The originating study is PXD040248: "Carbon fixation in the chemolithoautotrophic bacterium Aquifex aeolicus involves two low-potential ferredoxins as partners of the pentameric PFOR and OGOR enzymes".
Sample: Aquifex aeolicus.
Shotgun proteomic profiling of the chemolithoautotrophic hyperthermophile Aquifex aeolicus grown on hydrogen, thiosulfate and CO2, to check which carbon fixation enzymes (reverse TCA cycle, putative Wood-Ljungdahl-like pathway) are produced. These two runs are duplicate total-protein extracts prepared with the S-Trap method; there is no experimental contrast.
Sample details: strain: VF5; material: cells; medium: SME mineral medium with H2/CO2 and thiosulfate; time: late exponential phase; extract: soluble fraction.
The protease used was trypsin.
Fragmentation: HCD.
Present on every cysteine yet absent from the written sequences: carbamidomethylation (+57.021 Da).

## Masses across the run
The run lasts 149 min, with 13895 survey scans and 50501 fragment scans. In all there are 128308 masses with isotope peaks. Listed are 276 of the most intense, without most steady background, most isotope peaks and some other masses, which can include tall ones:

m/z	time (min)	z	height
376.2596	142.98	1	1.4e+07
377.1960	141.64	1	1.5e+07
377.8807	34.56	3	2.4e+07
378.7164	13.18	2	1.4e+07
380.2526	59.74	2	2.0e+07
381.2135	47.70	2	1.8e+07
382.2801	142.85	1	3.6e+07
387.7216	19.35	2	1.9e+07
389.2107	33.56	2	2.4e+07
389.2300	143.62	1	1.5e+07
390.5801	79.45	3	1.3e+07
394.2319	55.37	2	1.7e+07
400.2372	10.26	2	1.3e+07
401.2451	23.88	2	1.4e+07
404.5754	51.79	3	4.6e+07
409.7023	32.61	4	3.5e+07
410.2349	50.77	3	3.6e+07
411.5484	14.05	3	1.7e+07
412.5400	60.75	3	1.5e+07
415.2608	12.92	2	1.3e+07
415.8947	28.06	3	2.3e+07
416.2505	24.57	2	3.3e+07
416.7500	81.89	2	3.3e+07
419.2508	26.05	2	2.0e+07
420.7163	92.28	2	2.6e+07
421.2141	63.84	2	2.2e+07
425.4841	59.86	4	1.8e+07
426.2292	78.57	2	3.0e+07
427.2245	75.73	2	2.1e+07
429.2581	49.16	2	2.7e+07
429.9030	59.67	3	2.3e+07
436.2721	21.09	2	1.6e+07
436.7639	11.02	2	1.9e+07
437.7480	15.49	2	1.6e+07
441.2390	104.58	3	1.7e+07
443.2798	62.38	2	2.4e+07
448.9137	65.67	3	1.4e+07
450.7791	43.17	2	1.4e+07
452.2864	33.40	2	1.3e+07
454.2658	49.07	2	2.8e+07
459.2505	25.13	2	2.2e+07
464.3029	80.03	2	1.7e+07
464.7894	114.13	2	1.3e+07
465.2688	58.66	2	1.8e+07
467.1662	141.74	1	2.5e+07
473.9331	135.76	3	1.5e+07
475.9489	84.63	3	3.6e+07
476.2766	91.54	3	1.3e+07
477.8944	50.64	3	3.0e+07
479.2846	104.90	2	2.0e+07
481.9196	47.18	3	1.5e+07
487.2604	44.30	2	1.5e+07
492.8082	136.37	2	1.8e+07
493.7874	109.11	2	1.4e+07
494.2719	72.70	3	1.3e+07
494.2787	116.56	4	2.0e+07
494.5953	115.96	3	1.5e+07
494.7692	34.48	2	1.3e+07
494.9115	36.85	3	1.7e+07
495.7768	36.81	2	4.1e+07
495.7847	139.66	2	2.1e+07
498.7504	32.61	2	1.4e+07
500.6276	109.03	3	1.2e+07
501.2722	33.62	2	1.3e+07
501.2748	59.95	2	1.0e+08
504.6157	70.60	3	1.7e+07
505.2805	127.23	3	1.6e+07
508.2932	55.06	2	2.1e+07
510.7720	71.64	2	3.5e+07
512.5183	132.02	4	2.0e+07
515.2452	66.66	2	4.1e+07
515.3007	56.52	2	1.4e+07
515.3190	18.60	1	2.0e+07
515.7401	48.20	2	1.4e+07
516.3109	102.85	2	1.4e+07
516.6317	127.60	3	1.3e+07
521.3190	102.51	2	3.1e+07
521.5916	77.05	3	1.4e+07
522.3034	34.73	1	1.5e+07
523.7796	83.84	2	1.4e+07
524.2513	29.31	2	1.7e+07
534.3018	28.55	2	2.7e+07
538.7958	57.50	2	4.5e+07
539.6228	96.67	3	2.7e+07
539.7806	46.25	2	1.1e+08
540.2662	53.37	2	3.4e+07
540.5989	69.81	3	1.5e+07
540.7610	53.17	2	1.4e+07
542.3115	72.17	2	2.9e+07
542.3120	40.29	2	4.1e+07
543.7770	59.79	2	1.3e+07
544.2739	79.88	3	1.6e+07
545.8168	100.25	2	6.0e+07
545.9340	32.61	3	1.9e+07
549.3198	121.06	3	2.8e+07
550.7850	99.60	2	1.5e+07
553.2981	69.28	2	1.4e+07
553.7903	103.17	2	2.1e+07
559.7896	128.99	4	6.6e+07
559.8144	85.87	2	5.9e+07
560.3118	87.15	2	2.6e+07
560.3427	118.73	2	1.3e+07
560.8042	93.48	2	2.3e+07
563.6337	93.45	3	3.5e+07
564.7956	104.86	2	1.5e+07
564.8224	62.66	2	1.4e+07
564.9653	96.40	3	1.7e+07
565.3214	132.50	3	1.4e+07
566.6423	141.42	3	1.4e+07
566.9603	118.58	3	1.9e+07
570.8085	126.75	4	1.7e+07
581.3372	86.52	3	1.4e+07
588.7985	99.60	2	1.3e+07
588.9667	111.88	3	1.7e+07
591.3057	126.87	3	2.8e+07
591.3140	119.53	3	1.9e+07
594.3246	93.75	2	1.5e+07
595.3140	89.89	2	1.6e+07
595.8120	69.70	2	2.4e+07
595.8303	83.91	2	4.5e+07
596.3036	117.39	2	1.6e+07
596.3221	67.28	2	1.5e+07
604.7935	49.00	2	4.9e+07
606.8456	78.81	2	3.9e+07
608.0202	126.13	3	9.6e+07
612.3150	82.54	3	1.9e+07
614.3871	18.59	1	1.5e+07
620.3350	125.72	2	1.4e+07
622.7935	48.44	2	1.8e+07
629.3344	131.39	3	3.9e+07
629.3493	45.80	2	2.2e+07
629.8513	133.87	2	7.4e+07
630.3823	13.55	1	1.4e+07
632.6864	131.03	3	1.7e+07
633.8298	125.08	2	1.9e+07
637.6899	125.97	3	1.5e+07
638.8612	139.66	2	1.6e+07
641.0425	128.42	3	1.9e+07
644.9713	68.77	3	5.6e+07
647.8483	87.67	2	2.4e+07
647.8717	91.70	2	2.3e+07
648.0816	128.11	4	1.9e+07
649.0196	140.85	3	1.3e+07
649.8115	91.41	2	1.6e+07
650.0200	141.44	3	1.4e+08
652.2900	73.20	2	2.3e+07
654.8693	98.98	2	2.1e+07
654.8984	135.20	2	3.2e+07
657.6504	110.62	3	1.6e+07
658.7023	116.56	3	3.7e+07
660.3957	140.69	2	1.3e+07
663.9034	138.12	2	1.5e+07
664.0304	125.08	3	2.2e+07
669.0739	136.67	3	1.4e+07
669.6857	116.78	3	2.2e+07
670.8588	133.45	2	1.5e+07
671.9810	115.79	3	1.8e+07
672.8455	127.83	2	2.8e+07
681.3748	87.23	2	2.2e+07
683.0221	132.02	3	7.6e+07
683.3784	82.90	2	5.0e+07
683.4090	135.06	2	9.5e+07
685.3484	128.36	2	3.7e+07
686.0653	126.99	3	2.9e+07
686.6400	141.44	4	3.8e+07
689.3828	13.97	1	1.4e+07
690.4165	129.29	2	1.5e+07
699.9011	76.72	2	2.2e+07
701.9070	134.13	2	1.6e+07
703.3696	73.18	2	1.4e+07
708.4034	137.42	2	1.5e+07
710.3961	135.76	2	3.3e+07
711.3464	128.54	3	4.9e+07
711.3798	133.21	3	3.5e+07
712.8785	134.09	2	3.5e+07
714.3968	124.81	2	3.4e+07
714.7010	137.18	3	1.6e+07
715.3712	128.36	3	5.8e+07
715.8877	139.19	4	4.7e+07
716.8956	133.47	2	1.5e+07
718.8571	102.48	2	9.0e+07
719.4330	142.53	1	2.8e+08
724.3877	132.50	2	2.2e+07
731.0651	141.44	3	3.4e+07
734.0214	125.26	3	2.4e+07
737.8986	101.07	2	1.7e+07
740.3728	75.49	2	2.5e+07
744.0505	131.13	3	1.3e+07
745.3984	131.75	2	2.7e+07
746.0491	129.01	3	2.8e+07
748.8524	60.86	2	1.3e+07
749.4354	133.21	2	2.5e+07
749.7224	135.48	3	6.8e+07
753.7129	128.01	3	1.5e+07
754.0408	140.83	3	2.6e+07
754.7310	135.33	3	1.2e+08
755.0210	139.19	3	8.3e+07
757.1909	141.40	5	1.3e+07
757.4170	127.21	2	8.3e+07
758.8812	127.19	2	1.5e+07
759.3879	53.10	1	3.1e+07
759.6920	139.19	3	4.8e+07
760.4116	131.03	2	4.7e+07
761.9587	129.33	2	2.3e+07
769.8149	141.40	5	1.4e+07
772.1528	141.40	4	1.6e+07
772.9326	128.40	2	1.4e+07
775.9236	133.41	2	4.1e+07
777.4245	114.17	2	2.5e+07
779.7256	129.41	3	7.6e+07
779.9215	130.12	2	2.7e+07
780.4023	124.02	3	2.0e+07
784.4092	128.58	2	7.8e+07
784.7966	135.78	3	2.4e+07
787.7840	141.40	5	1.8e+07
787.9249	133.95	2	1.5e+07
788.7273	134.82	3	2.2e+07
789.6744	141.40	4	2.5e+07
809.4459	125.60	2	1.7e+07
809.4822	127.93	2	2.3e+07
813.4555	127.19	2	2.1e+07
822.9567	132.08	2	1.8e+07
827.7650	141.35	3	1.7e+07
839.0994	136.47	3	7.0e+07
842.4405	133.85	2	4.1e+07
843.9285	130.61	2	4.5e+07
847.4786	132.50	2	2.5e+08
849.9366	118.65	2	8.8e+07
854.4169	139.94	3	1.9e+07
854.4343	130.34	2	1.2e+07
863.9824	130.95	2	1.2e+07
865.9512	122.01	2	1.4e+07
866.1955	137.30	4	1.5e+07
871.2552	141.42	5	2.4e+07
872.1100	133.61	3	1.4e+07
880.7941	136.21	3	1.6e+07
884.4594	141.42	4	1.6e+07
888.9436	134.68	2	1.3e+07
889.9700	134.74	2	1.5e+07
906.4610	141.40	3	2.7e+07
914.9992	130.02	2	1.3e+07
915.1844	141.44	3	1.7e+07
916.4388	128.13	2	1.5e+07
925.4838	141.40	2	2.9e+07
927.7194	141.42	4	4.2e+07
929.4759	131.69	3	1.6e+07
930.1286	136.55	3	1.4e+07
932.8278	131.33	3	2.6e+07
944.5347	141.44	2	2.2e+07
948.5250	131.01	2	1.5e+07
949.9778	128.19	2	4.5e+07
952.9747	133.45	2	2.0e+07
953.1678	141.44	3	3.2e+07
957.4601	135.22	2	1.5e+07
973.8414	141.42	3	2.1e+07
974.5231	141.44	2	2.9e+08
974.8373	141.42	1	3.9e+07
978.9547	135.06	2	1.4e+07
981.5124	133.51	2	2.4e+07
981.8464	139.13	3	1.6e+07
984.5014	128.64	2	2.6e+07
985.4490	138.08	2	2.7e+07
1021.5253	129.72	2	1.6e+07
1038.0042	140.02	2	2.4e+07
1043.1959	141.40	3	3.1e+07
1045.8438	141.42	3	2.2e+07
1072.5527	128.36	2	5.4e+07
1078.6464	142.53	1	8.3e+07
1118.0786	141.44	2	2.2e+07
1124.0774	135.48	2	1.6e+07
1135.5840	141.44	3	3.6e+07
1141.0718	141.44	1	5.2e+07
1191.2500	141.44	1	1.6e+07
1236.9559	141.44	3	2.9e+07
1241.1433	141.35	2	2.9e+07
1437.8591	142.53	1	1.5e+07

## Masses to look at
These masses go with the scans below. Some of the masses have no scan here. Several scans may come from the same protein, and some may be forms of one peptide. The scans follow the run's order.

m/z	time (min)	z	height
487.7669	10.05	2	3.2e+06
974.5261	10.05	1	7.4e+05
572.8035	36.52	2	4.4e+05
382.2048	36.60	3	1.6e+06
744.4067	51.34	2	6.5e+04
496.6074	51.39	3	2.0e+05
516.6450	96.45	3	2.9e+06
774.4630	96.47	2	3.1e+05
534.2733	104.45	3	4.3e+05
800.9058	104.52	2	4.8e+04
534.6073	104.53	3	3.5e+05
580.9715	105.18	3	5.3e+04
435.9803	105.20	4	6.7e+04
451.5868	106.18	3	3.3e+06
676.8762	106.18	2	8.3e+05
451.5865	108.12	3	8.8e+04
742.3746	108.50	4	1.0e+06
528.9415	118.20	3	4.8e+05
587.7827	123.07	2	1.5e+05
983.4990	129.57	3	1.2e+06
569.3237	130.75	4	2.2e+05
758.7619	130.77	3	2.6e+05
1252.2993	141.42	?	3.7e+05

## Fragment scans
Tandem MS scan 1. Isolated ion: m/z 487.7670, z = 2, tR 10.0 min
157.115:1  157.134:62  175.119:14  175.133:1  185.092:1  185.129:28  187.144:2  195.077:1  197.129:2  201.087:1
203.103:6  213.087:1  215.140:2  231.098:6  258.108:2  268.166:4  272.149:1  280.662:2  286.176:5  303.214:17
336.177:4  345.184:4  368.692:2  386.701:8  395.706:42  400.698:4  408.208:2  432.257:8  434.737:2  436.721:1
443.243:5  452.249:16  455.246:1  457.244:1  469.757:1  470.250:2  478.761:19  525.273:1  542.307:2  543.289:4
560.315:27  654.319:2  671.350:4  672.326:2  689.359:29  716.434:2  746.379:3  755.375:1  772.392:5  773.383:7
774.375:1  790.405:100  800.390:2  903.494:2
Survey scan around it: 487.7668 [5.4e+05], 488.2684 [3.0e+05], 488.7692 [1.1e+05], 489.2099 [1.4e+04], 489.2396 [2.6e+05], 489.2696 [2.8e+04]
Proposed sequence: ALTEQEKR
Estimated confidence: 99%
From: Cytochrome c peroxidase (cpx, O66533)
Fragment assignments: 175.12 [y1 +R] | 303.21 [y2 +K] | 432.26 [y3 +E] | 560.32 [y4 +Q] | 280.66 [y4²⁺] | 689.36 [y5 +E] | 345.18 [y5²⁺] | 790.41 [y6 +T] | 395.71 [y6²⁺] | 903.49 [y7 +L] | 452.25 [y7²⁺] | 185.13 [b2 +AL] | 286.18 [b3 +T] | 672.33 [b6 +EQE] | 542.31 [y4-H2O] | 543.29 [y4-NH3] | 272.15 [y4-NH3²⁺] | 671.35 [y5-H2O] | 336.18 [y5-H2O²⁺] | 772.39 [y6-H2O] | 773.38 [y6-NH3] | 386.70 [y6-H2O²⁺] | 443.24 [y7-H2O²⁺] | 268.17 [b3-H2O] | 525.27 [b5-H2O] | 157.13 [a2] | 478.76 [prec-H2O²⁺] | 187.14 [internal-LT-CO] | 197.13 [internal-LT-H2O] | 203.10 [internal-TE-CO] | 213.09 [internal-TE-H2O] | 215.14 [internal-LT] | 231.10 [internal-TE] | 258.11 [internal-EQ]

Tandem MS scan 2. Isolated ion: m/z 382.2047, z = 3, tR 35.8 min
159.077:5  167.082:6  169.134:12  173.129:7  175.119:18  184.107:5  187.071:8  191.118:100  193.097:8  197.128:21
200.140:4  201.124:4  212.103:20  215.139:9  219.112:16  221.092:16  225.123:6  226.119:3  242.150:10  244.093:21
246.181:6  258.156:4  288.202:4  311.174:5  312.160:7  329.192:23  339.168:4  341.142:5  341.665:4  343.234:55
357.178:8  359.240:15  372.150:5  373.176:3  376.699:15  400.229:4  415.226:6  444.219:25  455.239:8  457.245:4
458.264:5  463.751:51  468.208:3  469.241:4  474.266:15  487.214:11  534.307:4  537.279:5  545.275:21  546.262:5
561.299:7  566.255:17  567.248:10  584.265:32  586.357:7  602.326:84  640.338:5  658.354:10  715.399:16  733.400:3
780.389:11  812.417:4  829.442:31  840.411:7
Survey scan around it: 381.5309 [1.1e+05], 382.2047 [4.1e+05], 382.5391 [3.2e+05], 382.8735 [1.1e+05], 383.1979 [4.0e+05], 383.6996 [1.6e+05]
Proposed sequence: AFPNEKDPVK
Estimated confidence: 99%
From: Cytochrome c peroxidase (cpx, O66533)
Fragment assignments: 246.18 [y2 +VK] | 343.23 [y3 +P] | 458.26 [y4 +D] | 586.36 [y5 +K] | 715.40 [y6 +E] | 829.44 [y7 +N] | 415.23 [y7²⁺] | 463.75 [y8²⁺ +P] | 537.28 [y9²⁺ +F] | 219.11 [b2 +AF] | 812.42 [y7-NH3] | 455.24 [y8-NH3²⁺] | 191.12 [a2] | 469.24 [internal-PNEK] | 487.21 [internal-NEKD] | 584.27 [internal-PNEKD]

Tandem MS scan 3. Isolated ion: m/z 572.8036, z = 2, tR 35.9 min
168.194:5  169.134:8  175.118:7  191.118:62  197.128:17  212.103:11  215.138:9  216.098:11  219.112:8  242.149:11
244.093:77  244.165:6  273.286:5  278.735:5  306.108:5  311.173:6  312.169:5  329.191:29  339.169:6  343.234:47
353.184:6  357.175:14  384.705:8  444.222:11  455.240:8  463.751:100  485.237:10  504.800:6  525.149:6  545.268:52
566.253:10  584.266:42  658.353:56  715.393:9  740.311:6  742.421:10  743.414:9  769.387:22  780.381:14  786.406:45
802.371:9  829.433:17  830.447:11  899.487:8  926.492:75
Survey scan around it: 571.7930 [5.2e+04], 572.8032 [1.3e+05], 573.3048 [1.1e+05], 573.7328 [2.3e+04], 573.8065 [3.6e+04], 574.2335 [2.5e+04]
The same neutral mass as scan 2, at another charge and at about the same time. Shared peaks include scan 2's b2, y3, y6, y7 and y8²⁺.
Proposed sequence: AFPNEKDPVK
Estimated confidence: 90%
From: Cytochrome c peroxidase (cpx, O66533)
Fragment assignments: 343.23 [y3 +PVK] | 715.39 [y6 +EKD] | 829.43 [y7 +N] | 926.49 [y8 +P] | 463.75 [y8²⁺] | 219.11 [b2 +AF] | 802.37 [b7] | 455.24 [y8-NH3²⁺] | 191.12 [a2] | 584.27 [internal-PNEKD]

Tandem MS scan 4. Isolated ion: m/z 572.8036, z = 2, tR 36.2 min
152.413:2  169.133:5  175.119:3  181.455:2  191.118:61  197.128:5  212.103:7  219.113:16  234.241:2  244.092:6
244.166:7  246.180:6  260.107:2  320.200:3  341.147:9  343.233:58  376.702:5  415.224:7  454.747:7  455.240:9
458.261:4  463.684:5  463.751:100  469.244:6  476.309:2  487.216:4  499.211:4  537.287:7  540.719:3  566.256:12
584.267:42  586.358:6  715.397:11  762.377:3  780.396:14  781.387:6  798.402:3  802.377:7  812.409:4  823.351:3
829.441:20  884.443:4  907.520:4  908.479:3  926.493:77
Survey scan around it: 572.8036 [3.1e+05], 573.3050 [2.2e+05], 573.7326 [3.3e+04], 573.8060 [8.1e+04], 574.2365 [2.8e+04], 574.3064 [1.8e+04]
The same precursor as scan 3 and at about the same time. The peaks in common include that scan's b2, b7, y3, y6, y7, y8 and y8²⁺.
Proposed sequence: AFPNEKDPVK
Estimated confidence: 99%
From: Cytochrome c peroxidase (cpx, O66533)
Fragment assignments: 246.18 [y2 +VK] | 343.23 [y3 +P] | 458.26 [y4 +D] | 586.36 [y5 +K] | 715.40 [y6 +E] | 829.44 [y7 +N] | 415.22 [y7²⁺] | 926.49 [y8 +P] | 463.75 [y8²⁺] | 537.29 [y9²⁺ +F] | 219.11 [b2 +AF] | 802.38 [b7] | 812.41 [y7-NH3] | 908.48 [y8-H2O] | 454.75 [y8-H2O²⁺] | 455.24 [y8-NH3²⁺] | 191.12 [a2] | 169.13 [internal-PV-CO] | 197.13 [internal-PV] | 212.10 [internal-PN] | 244.09 [internal-NE] | 341.15 [internal-PNE] | 469.24 [internal-PNEK] | 487.22 [internal-NEKD] | 584.27 [internal-PNEKD]

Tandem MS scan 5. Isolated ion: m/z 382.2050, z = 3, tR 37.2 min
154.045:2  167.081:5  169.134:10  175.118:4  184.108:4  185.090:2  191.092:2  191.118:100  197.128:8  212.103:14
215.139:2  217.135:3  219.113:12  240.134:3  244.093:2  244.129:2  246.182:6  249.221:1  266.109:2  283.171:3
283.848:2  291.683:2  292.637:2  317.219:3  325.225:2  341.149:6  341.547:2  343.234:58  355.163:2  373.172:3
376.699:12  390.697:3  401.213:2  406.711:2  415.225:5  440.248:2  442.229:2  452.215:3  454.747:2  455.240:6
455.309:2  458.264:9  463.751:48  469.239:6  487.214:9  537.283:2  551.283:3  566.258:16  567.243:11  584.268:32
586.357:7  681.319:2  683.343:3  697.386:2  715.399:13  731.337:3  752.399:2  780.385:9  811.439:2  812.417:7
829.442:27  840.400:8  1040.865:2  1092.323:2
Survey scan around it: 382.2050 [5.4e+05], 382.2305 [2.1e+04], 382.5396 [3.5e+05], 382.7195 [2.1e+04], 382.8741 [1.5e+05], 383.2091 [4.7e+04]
The same neutral mass as scan 3, at another charge. Shared peaks include scan 3's b2, y3, y6, y7 and y8²⁺.
Proposed sequence: AFPNEKDPVK
Estimated confidence: 99%
From: Cytochrome c peroxidase (cpx, O66533)
Fragment assignments: 246.18 [y2 +VK] | 343.23 [y3 +P] | 458.26 [y4 +D] | 586.36 [y5 +K] | 715.40 [y6 +E] | 829.44 [y7 +N] | 415.23 [y7²⁺] | 463.75 [y8²⁺ +P] | 537.28 [y9²⁺ +F] | 219.11 [b2 +AF] | 325.23 [y3-H2O] | 440.25 [y4-H2O] | 697.39 [y6-H2O] | 811.44 [y7-H2O] | 812.42 [y7-NH3] | 406.71 [y7-NH3²⁺] | 454.75 [y8-H2O²⁺] | 455.24 [y8-NH3²⁺] | 191.12 [a2] | 169.13 [internal-PV-CO] | 184.11 [internal-PN-CO] | 197.13 [internal-PV] | 212.10 [internal-PN] | 244.09 [internal-NE] | 244.13 [internal-KD] | 341.15 [internal-PNE] | 355.16 [internal-EKD-H2O] | 373.17 [internal-EKD] | 469.24 [internal-PNEK] | 487.21 [internal-NEKD] | 584.27 [internal-PNEKD] | 681.32 [internal-PNEKDP]

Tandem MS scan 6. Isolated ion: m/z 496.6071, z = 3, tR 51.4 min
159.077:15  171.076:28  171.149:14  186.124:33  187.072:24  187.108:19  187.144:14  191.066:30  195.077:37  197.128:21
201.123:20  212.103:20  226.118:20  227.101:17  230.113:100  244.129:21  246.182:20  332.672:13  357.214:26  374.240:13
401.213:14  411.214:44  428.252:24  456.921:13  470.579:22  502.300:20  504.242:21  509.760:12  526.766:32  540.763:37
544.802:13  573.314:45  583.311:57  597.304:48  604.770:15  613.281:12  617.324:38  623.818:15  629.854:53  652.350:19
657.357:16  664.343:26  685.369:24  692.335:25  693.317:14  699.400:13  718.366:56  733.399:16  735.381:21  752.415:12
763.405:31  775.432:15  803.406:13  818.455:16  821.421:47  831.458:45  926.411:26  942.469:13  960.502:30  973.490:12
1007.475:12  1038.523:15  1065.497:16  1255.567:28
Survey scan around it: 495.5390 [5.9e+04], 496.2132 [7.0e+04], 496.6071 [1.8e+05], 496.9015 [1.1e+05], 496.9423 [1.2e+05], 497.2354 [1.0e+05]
Proposed sequence: TQLGKELTDQQVK
Estimated confidence: 99%
From: Cytochrome c peroxidase (cpx, O66533)
Fragment assignments: 246.18 [y2 +VK] | 374.24 [y3 +Q] | 502.30 [y4 +Q] | 617.32 [y5 +D] | 831.46 [y7 +LT] | 960.50 [y8 +E] | 544.80 [y9²⁺ +K] | 573.31 [y10²⁺ +G] | 629.85 [y11²⁺ +L] | 230.11 [b2 +TQ] | 657.36 [b6] | 357.21 [y3-NH3] | 685.37 [y12-NH3²⁺] | 212.10 [b2-H2O] | 428.25 [internal-LGKE]

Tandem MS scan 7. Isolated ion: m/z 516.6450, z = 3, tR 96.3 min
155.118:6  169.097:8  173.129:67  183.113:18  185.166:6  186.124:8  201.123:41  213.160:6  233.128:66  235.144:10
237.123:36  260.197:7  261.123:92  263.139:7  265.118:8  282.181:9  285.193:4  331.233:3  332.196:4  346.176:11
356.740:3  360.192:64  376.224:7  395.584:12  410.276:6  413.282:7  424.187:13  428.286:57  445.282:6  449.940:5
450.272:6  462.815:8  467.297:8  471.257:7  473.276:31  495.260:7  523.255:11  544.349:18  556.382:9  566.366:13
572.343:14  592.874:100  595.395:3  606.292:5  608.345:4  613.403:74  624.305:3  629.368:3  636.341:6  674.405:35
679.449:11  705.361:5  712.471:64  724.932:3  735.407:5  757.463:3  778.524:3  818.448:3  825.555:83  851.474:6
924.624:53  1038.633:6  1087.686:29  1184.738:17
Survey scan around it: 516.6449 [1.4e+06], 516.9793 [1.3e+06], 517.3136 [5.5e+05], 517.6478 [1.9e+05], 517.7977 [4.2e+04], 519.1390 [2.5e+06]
Proposed sequence: VTYPYVLVGKPAIK
Estimated confidence: 99%
From: Cytochrome c peroxidase (cpx, O66533)
Fragment assignments: 260.20 [y2 +IK] | 331.23 [y3 +A] | 428.29 [y4 +P] | 556.38 [y5 +K] | 613.40 [y6 +G] | 712.47 [y7 +V] | 356.74 [y7²⁺] | 825.56 [y8 +L] | 413.28 [y8²⁺] | 924.62 [y9 +V] | 462.82 [y9²⁺] | 1087.69 [y10 +Y] | 544.35 [y10²⁺] | 1184.74 [y11 +P] | 592.87 [y11²⁺] | 395.58 [y11³⁺] | 674.41 [y12²⁺ +Y] | 449.94 [y12³⁺] | 724.93 [y13²⁺ +T] | 201.12 [b2 +VT] | 624.31 [b5 +YPY] | 410.28 [y4-H2O] | 183.11 [b2-H2O] | 346.18 [b3-H2O] | 606.29 [b5-H2O] | 705.36 [b6-H2O] | 818.45 [b7-H2O] | 173.13 [a2] | 169.10 [internal-PA] | 185.17 [internal-VL-CO] | 186.12 [internal-GK] | 213.16 [internal-VL] | 233.13 [internal-YP-CO] | 235.14 [internal-YV-CO] | 237.12 [internal-TY-CO] | 261.12 [internal-YP] | 263.14 [internal-YV] | 265.12 [internal-TY] | 282.18 [internal-PAI] | 285.19 [internal-VGK] | 360.19 [internal-PYV] | 376.22 [internal-YVL] | 424.19 [internal-YPY] | 473.28 [internal-PYVL] | 523.26 [internal-YPYV] | 572.34 [internal-PYVLV] | 629.37 [internal-PYVLVG] | 450.27 [y12³⁺ isotope]

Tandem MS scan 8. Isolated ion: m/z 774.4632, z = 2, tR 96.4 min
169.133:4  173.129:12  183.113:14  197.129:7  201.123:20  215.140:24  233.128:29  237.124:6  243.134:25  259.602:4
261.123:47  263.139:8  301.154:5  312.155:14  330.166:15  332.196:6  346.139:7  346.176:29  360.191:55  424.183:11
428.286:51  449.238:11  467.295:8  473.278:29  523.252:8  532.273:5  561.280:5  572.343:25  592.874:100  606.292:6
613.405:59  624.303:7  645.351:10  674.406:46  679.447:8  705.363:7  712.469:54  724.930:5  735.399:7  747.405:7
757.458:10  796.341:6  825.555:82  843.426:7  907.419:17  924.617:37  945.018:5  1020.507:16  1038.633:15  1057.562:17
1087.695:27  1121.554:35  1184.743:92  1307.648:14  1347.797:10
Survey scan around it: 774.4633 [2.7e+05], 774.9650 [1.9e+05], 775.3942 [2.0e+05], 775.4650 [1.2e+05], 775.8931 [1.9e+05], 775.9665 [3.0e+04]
The same neutral mass as scan 7, at another charge and at about the same time. The peaks in common include that scan's y7, y8, y9, y10, y11, y11²⁺, y12²⁺ and y13²⁺.
Proposed sequence: VTYPYVLVGKPAIK
Estimated confidence: 99%
From: Cytochrome c peroxidase (cpx, O66533)
Fragment assignments: 428.29 [y4] | 613.41 [y6 +GK] | 712.47 [y7 +V] | 825.56 [y8 +L] | 924.62 [y9 +V] | 1087.70 [y10 +Y] | 1184.74 [y11 +P] | 592.87 [y11²⁺] | 1347.80 [y12 +Y] | 674.41 [y12²⁺] | 724.93 [y13²⁺ +T] | 201.12 [b2 +VT] | 624.30 [b5 +YPY] | 183.11 [b2-H2O] | 346.18 [b3-H2O] | 606.29 [b5-H2O] | 705.36 [b6-H2O] | 173.13 [a2] | 233.13 [internal-YP-CO] | 261.12 [internal-YP] | 263.14 [internal-YV] | 360.19 [internal-PYV] | 473.28 [internal-PYVL] | 523.25 [internal-YPYV] | 572.34 [internal-PYVLV]
Further peaks fit a co-eluting peptide: LESVTLDM(ox)LGQAEK (2+, m/z 775.39): 243.13 [b2] | 330.17 [b3] | 532.27 [y5] | 907.42 [y8] | 1020.51 [y9] | 1121.55 [y10] | 1307.65 [y12]

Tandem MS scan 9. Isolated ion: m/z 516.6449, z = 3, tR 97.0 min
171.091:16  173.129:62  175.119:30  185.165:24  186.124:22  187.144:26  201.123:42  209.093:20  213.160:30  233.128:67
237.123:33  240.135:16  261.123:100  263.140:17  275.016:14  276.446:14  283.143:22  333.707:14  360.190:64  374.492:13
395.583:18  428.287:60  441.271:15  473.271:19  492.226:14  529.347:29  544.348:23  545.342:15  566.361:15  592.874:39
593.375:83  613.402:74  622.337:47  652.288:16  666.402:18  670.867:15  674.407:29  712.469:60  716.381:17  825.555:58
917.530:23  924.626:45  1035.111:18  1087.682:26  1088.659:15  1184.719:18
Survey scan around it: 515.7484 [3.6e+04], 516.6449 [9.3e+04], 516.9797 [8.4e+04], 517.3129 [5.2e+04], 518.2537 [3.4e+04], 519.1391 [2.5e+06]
Same precursor as scan 7. Shared peaks include that scan's y7, y8, y9, y10, y10²⁺, y11²⁺, y11³⁺ and y12²⁺.
Proposed sequence: VTYPYVLVGKPAIK
Estimated confidence: 99%
From: Cytochrome c peroxidase (cpx, O66533)
Fragment assignments: 428.29 [y4] | 613.40 [y6 +GK] | 712.47 [y7 +V] | 825.56 [y8 +L] | 924.63 [y9 +V] | 1087.68 [y10 +Y] | 544.35 [y10²⁺] | 592.87 [y11²⁺ +P] | 395.58 [y11³⁺] | 674.41 [y12²⁺ +Y] | 201.12 [b2 +VT] | 173.13 [a2] | 360.19 [internal-PYV]

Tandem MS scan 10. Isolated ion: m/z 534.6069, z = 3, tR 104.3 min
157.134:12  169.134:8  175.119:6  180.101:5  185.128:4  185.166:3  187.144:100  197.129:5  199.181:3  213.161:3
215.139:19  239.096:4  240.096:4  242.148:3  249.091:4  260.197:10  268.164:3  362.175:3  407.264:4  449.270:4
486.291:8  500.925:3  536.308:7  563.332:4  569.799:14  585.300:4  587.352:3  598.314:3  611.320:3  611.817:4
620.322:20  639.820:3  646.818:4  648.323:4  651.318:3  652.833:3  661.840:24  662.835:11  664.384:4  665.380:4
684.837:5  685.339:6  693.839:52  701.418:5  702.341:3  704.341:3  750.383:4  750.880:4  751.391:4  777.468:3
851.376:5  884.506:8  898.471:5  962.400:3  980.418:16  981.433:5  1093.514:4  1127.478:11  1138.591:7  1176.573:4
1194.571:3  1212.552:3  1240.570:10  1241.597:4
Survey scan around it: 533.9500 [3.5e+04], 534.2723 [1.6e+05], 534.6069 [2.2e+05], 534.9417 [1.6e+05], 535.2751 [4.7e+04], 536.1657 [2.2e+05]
Proposed sequence: TLM(ox)TPSRFDEFLK picked at isotope +1
Estimated confidence: 99%
From: Cytochrome c peroxidase (cpx, O66533)
Fragment assignments: 260.20 [y2 +LK] | 407.26 [y3 +F] | 536.31 [y4 +E] | 1138.59 [y9] | 569.80 [y9²⁺] | 620.32 [y10²⁺ +T] | 693.84 [y11²⁺ +M(ox)] | 750.38 [y12²⁺ +L] | 215.14 [b2 +TL] | 362.18 [b3 +M(ox)] | 611.32 [y10-H2O²⁺] | 661.84 [y11-CH4SO²⁺] | 684.84 [y11-H2O²⁺] | 197.13 [b2-H2O] | 187.14 [a2] | 249.09 [internal-M(ox)T] | 611.82 [y10-H2O²⁺ isotope] | 685.34 [y11-H2O²⁺ isotope] | 750.88 [y12²⁺ isotope]

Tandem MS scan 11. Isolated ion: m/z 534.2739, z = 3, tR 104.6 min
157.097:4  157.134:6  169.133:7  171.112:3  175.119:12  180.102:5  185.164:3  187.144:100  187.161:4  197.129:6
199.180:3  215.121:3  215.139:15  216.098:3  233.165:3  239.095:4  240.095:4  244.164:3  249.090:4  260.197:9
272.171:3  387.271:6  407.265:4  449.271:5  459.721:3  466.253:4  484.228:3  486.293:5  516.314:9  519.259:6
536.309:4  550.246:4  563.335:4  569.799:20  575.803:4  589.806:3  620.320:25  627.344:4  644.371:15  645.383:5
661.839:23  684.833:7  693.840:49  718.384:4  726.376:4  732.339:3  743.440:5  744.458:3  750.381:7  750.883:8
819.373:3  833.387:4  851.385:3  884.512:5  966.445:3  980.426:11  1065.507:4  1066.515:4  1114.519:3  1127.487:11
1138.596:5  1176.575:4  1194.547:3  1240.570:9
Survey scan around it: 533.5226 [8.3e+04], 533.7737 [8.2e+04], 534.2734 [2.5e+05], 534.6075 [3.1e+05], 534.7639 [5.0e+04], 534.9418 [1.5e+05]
Proposed sequence: TLM(ox)TPSRFDEFLK
Estimated confidence: 99%
From: Cytochrome c peroxidase (cpx, O66533)
Fragment assignments: 260.20 [y2 +LK] | 407.27 [y3 +F] | 536.31 [y4 +E] | 1138.60 [y9] | 569.80 [y9²⁺] | 620.32 [y10²⁺ +T] | 693.84 [y11²⁺ +M(ox)] | 750.38 [y12²⁺ +L] | 215.14 [b2 +TL] | 1065.51 [b9] | 1194.55 [b10 +E] | 661.84 [y11-CH4SO²⁺] | 684.83 [y11-H2O²⁺] | 718.38 [y12-CH4SO²⁺] | 197.13 [b2-H2O] | 187.14 [a2] | 249.09 [internal-M(ox)T] | 750.88 [y12²⁺ isotope] | 1066.52 [b9 isotope]

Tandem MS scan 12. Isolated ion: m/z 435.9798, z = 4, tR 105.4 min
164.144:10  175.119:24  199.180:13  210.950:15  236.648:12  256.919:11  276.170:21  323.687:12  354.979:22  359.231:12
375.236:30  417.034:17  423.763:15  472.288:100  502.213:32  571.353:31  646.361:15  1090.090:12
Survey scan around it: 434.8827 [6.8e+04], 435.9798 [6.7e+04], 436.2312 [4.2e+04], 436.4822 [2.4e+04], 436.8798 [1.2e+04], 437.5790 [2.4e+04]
Proposed sequence: KEEDM(ox)FVFKVPSLR
Estimated confidence: 90%
From: Cytochrome c peroxidase (cpx, O66533)
Fragment assignments: 175.12 [y1 +R] | 375.24 [y3 +SL] | 472.29 [y4 +P] | 236.65 [y4²⁺] | 571.35 [y5 +V] | 423.76 [y7²⁺ +FK] | 502.21 [b4] | 276.17 [internal-FK]

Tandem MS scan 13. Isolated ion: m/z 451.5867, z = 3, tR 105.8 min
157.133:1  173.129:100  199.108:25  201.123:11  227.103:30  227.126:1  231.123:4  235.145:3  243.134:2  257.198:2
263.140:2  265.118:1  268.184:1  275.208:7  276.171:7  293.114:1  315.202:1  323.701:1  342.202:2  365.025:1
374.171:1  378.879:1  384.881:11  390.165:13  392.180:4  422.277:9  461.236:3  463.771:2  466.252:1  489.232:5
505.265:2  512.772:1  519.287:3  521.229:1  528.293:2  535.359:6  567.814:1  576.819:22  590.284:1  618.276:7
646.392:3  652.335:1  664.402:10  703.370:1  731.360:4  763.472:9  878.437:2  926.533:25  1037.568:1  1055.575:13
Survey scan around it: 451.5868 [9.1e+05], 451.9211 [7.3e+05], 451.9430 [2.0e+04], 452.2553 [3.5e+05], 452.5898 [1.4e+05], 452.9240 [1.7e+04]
Proposed sequence: SIPEYVELFKK
Estimated confidence: 99%
From: Cytochrome c peroxidase (cpx, O66533)
Fragment assignments: 275.21 [y2 +KK] | 422.28 [y3 +F] | 535.36 [y4 +L] | 268.18 [y4²⁺] | 664.40 [y5 +E] | 763.47 [y6 +V] | 926.53 [y7 +Y] | 463.77 [y7²⁺] | 1055.58 [y8 +E] | 528.29 [y8²⁺] | 576.82 [y9²⁺ +P] | 384.88 [y9³⁺] | 201.12 [b2 +SI] | 590.28 [b5 +PEY] | 257.20 [y2-H2O] | 646.39 [y5-H2O] | 323.70 [y5-H2O²⁺] | 1037.57 [y8-H2O] | 519.29 [y8-H2O²⁺] | 567.81 [y9-H2O²⁺] | 173.13 [a2] | 199.11 [internal-PE-CO] | 227.10 [internal-PE] | 235.15 [internal-YV-CO] | 243.13 [internal-EL] | 263.14 [internal-YV] | 265.12 [internal-EY-CO] | 276.17 [internal-FK] | 293.11 [internal-EY] | 342.20 [internal-VEL] | 374.17 [internal-EYV-H2O] | 390.17 [internal-PEY] | 392.18 [internal-EYV] | 489.23 [internal-PEYV] | 505.27 [internal-YVEL] | 618.28 [internal-PEYVE] | 731.36 [internal-PEYVEL]

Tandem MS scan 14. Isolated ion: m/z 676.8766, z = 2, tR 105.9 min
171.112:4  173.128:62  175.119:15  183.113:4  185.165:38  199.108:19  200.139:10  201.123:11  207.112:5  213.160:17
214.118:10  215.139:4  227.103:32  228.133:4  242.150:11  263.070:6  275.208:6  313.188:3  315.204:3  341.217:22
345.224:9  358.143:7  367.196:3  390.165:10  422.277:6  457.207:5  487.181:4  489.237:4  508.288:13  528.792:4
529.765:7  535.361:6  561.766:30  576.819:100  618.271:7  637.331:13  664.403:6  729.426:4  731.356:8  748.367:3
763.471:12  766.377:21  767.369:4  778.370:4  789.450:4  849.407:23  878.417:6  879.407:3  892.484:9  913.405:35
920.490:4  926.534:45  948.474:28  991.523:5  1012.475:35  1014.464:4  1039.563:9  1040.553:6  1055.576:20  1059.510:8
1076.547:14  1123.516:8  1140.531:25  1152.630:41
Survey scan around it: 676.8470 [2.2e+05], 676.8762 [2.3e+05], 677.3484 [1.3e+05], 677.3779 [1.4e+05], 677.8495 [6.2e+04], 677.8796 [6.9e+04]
Same neutral mass as scan 13, at another charge and at about the same time. The peaks in common include that scan's y2, y3, y4, y5, y6, y7, y8 and y9²⁺.
Proposed sequence: SIPEYVELFKK
Estimated confidence: 99%
From: Cytochrome c peroxidase (cpx, O66533)
Fragment assignments: 275.21 [y2 +KK] | 422.28 [y3 +F] | 535.36 [y4 +L] | 664.40 [y5 +E] | 763.47 [y6 +V] | 926.53 [y7 +Y] | 1055.58 [y8 +E] | 1152.63 [y9 +P] | 576.82 [y9²⁺] | 201.12 [b2 +SI] | 183.11 [b2-H2O] | 173.13 [a2] | 390.17 [internal-PEY] | 489.24 [internal-PEYV] | 731.36 [internal-PEYVEL]
Further peaks fit a co-eluting peptide: VLQVM(ox)EEYGLR (2+, m/z 676.85): 175.12 [y1] | 213.16 [b2] | 341.22 [b3] | 345.22 [y3] | 508.29 [y4] | 637.33 [y5] | 766.38 [y6] | 913.41 [y7] | 1012.48 [y8] | 1140.53 [y9]

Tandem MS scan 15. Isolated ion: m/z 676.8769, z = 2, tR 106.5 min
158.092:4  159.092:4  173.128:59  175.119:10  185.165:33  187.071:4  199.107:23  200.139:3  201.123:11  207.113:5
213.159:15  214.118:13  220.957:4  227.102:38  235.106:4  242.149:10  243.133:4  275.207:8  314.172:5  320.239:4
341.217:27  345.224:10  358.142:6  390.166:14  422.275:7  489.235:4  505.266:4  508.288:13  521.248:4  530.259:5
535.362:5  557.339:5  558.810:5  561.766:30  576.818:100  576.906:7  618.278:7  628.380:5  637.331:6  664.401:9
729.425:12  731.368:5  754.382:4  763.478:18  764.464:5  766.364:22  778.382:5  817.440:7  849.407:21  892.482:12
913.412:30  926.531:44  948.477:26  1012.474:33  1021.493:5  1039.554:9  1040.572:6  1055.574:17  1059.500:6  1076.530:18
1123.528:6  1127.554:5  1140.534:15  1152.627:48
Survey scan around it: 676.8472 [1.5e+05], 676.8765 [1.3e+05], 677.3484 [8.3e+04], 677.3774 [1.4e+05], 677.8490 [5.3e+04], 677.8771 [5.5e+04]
The same precursor as scan 14. Shared peaks include that scan's y2, y3, y4, y5, y7, y8, y9 and y9²⁺.
Proposed sequence: SIPEYVELFKK
Estimated confidence: 99%
From: Cytochrome c peroxidase (cpx, O66533)
Fragment assignments: 275.21 [y2 +KK] | 422.28 [y3 +F] | 535.36 [y4 +L] | 664.40 [y5 +E] | 926.53 [y7 +YV] | 1055.57 [y8 +E] | 1152.63 [y9 +P] | 576.82 [y9²⁺] | 201.12 [b2 +SI] | 173.13 [a2] | 390.17 [internal-PEY] | 489.24 [internal-PEYV] | 505.27 [internal-YVEL] | 618.28 [internal-PEYVE]
Further peaks fit a co-eluting peptide: VLQVM(ox)EEYGLR (2+, m/z 676.85): 175.12 [y1] | 213.16 [b2] | 341.22 [b3] | 345.22 [y3] | 508.29 [y4] | 637.33 [y5] | 913.41 [y7] | 1012.47 [y8] | 1140.53 [y9]

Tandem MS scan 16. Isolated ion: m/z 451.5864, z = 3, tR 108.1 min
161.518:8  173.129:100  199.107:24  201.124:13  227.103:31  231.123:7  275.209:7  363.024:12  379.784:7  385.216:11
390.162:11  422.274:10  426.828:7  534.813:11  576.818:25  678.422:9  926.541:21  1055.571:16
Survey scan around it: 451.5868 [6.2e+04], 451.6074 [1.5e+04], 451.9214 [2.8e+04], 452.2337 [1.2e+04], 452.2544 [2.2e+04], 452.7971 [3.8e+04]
Same precursor as scan 13, but 2 min later. Recurring here: scan 13's b2, y2, y3, y7, y8 and y9²⁺.
Proposed sequence: SIPEYVELFKK
Estimated confidence: 99%
From: Cytochrome c peroxidase (cpx, O66533)
Fragment assignments: 275.21 [y2 +KK] | 422.27 [y3 +F] | 926.54 [y7] | 1055.57 [y8 +E] | 576.82 [y9²⁺ +P] | 201.12 [b2 +SI] | 173.13 [a2] | 199.11 [internal-PE-CO] | 227.10 [internal-PE]

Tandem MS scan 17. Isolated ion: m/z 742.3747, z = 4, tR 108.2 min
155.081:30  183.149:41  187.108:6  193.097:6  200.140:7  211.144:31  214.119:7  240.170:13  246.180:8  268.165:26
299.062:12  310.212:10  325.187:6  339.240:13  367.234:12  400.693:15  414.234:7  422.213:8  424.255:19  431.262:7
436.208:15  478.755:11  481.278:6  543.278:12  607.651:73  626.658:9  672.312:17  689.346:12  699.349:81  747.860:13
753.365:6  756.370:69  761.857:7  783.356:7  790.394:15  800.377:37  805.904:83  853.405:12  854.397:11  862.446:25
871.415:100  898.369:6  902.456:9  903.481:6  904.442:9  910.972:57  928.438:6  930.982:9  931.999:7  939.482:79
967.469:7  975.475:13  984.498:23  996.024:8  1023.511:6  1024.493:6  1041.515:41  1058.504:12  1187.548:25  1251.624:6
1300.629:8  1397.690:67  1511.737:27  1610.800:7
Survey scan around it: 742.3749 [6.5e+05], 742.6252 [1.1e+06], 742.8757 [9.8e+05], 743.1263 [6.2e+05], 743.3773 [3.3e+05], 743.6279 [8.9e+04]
Proposed sequence: not identified

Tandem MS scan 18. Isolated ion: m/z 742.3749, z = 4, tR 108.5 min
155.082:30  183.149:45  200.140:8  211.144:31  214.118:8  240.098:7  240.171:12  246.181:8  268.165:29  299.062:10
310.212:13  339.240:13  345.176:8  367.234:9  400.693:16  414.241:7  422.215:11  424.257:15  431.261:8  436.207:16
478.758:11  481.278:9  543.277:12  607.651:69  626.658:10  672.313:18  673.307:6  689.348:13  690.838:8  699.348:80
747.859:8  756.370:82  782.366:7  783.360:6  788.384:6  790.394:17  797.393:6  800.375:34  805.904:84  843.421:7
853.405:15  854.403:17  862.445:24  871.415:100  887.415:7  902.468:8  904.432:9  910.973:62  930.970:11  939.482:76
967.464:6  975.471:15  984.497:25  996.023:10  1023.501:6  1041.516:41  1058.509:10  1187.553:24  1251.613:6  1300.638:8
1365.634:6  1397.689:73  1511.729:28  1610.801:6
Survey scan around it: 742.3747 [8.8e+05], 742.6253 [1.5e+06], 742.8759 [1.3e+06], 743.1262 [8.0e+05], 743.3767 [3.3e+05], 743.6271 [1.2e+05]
Proposed sequence: none found

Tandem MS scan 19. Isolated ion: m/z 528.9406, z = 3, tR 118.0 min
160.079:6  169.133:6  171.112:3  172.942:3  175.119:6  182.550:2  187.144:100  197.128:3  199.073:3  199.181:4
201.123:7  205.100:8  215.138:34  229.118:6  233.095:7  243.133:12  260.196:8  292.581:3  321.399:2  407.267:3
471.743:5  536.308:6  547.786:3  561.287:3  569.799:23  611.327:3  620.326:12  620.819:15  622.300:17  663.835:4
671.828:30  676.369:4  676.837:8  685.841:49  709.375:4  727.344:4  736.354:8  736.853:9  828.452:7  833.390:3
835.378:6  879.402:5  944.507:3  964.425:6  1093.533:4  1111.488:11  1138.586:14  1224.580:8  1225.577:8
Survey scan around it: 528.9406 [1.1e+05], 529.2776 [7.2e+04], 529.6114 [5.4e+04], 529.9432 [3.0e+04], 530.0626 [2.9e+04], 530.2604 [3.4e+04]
Against scan 11, the neutral mass is about 16.00 Da lighter. Shared peaks include scan 11's b2, y2, y3, y4, y9, y9²⁺ and y10²⁺. Shifted by that mass, divided by the ion's charge: that scan's y11²⁺ to 685.84.
Proposed sequence: TLMTPSRFDEFLK
Estimated confidence: 99%
From: Cytochrome c peroxidase (cpx, O66533)
Fragment assignments: 260.20 [y2 +LK] | 407.27 [y3 +F] | 536.31 [y4 +E] | 1138.59 [y9] | 569.80 [y9²⁺] | 620.33 [y10²⁺ +T] | 685.84 [y11²⁺ +M] | 215.14 [b2 +TL] | 561.29 [y9-NH3²⁺] | 676.84 [y11-H2O²⁺] | 197.13 [b2-H2O] | 187.14 [a2] | 205.10 [internal-MT-CO] | 233.10 [internal-MT]

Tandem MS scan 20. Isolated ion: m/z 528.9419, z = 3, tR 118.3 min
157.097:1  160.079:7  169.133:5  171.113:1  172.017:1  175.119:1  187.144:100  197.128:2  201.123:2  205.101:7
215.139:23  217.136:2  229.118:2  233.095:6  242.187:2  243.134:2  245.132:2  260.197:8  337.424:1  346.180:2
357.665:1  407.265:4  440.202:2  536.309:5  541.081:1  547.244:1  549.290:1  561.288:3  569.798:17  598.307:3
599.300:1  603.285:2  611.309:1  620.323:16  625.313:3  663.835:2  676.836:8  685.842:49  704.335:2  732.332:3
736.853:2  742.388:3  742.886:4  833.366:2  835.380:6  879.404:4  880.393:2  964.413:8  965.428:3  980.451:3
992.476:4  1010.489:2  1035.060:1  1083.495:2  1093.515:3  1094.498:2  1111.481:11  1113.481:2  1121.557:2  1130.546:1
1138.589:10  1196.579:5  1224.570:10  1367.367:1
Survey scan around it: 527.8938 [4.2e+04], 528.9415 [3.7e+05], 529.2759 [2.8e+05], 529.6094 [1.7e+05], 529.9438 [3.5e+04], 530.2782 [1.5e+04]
The same precursor as scan 19 and at about the same time. The peaks in common include scan 19's b2, y2, y3, y4, y9, y9²⁺, y10²⁺ and y11²⁺.
Proposed sequence: TLMTPSRFDEFLK
Estimated confidence: 99%
From: Cytochrome c peroxidase (cpx, O66533)
Fragment assignments: 260.20 [y2 +LK] | 407.27 [y3 +F] | 536.31 [y4 +E] | 1138.59 [y9] | 569.80 [y9²⁺] | 620.32 [y10²⁺ +T] | 685.84 [y11²⁺ +M] | 742.39 [y12²⁺ +L] | 215.14 [b2 +TL] | 346.18 [b3 +M] | 242.19 [y2-H2O] | 1121.56 [y9-NH3] | 561.29 [y9-NH3²⁺] | 676.84 [y11-H2O²⁺] | 197.13 [b2-H2O] | 187.14 [a2] | 205.10 [internal-MT-CO] | 217.14 [internal-LM-CO] | 233.10 [internal-MT] | 245.13 [internal-LM] | 603.29 [internal-PSRFD] | 732.33 [internal-PSRFDE] | 742.89 [y12²⁺ isotope]

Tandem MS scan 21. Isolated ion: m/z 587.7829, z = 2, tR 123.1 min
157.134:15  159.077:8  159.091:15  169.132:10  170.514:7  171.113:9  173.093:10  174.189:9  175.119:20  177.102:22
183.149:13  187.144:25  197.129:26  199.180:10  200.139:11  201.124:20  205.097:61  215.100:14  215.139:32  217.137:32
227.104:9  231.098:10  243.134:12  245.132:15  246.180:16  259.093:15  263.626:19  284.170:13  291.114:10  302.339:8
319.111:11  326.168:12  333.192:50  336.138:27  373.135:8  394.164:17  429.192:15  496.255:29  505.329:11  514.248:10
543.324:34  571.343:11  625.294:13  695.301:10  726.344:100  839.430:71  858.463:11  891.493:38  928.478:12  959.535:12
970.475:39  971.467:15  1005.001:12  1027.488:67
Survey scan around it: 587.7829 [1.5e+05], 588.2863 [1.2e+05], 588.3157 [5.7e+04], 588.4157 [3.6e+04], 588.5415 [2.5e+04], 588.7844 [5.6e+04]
Proposed sequence: FGMITEYWK
Estimated confidence: 99%
From: Cytochrome c peroxidase (cpx, O66533)
Fragment assignments: 333.19 [y2 +WK] | 496.26 [y3 +Y] | 625.29 [y4 +E] | 726.34 [y5 +T] | 839.43 [y6 +I] | 970.48 [y7 +M] | 1027.49 [y8 +G] | 514.25 [y8²⁺] | 205.10 [b2 +FG] | 336.14 [b3 +M] | 177.10 [a2] | 187.14 [internal-IT-CO] | 197.13 [internal-IT-H2O] | 215.14 [internal-IT] | 217.14 [internal-MI-CO] | 231.10 [internal-TE] | 245.13 [internal-MI] | 394.16 [internal-TEY] | 159.09 [W immonium]

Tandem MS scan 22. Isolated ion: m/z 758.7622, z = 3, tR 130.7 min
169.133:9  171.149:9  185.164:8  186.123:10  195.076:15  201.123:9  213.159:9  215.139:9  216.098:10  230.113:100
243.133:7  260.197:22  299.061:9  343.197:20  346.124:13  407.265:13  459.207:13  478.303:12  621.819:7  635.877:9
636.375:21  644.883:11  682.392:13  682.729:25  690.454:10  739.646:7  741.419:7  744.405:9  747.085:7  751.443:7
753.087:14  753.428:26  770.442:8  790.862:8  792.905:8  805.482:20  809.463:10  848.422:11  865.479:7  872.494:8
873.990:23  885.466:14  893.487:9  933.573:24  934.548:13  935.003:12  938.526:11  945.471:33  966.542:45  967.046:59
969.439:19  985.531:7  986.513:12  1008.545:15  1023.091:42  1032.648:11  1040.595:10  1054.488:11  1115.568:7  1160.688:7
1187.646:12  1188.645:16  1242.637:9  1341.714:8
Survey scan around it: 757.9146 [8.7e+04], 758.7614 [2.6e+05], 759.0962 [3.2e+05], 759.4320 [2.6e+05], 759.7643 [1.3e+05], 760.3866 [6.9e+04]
Relative to scan 6, this peptide measures about 786.47 Da heavier. The peaks in common include that scan's b2. Shifted by that mass, divided by the ion's charge: scan 6's y2 to 1032.65 (y9 here), y3 to 1160.69 (y10 here), y10²⁺ to 966.54 (y17²⁺ here), y11²⁺ to 1023.09 (y18²⁺ here).
Proposed sequence: TQLGKELTDQQVKDIVAFLK
Estimated confidence: 99%
From: Cytochrome c peroxidase (cpx, O66533)
Fragment assignments: 260.20 [y2 +LK] | 407.27 [y3 +F] | 478.30 [y4 +A] | 690.45 [y6 +IV] | 805.48 [y7 +D] | 933.57 [y8 +K] | 1032.65 [y9 +V] | 1160.69 [y10 +Q] | 644.88 [y11²⁺ +Q] | 809.46 [y14²⁺ +LTD] | 873.99 [y15²⁺ +E] | 966.54 [y17²⁺ +GK] | 1023.09 [y18²⁺ +L] | 682.39 [y18³⁺] | 230.11 [b2 +TQ] | 343.20 [b3 +L] | 770.44 [b7] | 986.51 [b9 +TD] | 1242.64 [b11 +QQ] | 621.82 [b11²⁺] | 1341.71 [b12 +V] | 792.91 [b14²⁺ +KD] | 635.88 [y11-H2O²⁺] | 636.38 [y11-NH3²⁺] | 744.41 [y13-NH3²⁺] | 865.48 [y15-NH3²⁺] | 753.09 [prec-NH3³⁺] | 185.16 [internal-IV-CO] | 186.12 [internal-GK] | 213.16 [internal-IV] | 215.14 [internal-LT] | 243.13 [internal-EL] | 459.21 [internal-ELTD] | 682.73 [y18³⁺ isotope] | 753.43 [prec-NH3³⁺ isotope] | 967.05 [y17²⁺ isotope]

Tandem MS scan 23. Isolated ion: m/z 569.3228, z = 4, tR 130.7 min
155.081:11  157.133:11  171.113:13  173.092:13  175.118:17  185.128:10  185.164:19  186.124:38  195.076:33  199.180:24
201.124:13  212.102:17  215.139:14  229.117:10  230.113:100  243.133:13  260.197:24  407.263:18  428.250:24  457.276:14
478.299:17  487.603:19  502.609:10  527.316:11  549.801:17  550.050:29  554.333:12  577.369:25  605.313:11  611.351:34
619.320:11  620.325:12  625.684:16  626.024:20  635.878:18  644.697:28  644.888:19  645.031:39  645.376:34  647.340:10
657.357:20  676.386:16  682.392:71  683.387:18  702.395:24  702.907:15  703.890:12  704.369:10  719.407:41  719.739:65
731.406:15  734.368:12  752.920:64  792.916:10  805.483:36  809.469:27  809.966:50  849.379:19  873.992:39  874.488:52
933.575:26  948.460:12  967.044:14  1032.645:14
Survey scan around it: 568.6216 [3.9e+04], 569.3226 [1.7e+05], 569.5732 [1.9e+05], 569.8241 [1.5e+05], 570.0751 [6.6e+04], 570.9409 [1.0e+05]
The same neutral mass as scan 22, in a different charge state and at about the same time. Recurring here: that scan's y4, y7, y8, y9, y11²⁺, y14²⁺, y15²⁺ and y18³⁺.
Proposed sequence: TQLGKELTDQQVKDIVAFLK
Estimated confidence: 99%
From: Cytochrome c peroxidase (cpx, O66533)
Fragment assignments: 260.20 [y2 +LK] | 407.26 [y3 +F] | 478.30 [y4 +A] | 577.37 [y5 +V] | 805.48 [y7 +DI] | 933.58 [y8 +K] | 1032.65 [y9 +V] | 644.89 [y11²⁺ +QQ] | 702.40 [y12²⁺ +D] | 752.92 [y13²⁺ +T] | 809.47 [y14²⁺ +L] | 873.99 [y15²⁺ +E] | 625.68 [y16³⁺ +K] | 644.70 [y17³⁺ +G] | 682.39 [y18³⁺ +L] | 230.11 [b2 +TQ] | 657.36 [b6] | 792.92 [b14²⁺] | 635.88 [y11-H2O²⁺] | 212.10 [b2-H2O] | 171.11 [internal-LG] | 186.12 [internal-GK] | 201.12 [internal-DI-CO] | 215.14 [internal-LT] | 229.12 [internal-DI] | 243.13 [internal-EL] | 428.25 [internal-LGKE] | 645.03 [y17³⁺ isotope] | 809.97 [y14²⁺ isotope] | 874.49 [y15²⁺ isotope]

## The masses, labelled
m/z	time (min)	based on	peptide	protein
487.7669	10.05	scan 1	ALTEQEKR	cpx
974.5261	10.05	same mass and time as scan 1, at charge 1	ALTEQEKR	cpx
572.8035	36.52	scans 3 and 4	AFPNEKDPVK	cpx
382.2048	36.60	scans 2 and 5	AFPNEKDPVK	cpx
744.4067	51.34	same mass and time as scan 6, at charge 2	TQLGKELTDQQVK	cpx
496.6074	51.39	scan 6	TQLGKELTDQQVK	cpx
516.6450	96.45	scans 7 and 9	VTYPYVLVGKPAIK	cpx
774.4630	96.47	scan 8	VTYPYVLVGKPAIK	cpx
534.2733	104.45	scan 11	TLM(ox)TPSRFDEFLK	cpx
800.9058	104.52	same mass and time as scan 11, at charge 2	TLM(ox)TPSRFDEFLK	cpx
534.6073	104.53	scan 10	TLM(ox)TPSRFDEFLK picked at isotope +1	cpx
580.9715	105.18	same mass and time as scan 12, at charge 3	KEEDM(ox)FVFKVPSLR	cpx
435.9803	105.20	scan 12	KEEDM(ox)FVFKVPSLR	cpx
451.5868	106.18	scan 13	SIPEYVELFKK	cpx
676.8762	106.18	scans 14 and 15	SIPEYVELFKK	cpx
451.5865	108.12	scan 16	SIPEYVELFKK	cpx
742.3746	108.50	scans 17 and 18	no label	-
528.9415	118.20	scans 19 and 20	TLMTPSRFDEFLK	cpx
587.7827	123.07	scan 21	FGMITEYWK	cpx
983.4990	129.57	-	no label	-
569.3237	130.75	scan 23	TQLGKELTDQQVKDIVAFLK	cpx
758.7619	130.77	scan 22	TQLGKELTDQQVKDIVAFLK	cpx
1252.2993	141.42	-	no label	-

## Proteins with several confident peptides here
- Scans 1, 2, 3, 4, 5, 6, 7, 8, 9, 10, 11, 12, 13, 14, 15, 16, 19, 20, 21, 22 and 23: 9 peptides of Cytochrome c peroxidase (cpx, O66533). These scans cover residues 150-170, 184-196, 201-208, 235-257, 268-281 and 308-327 of its 355 residues.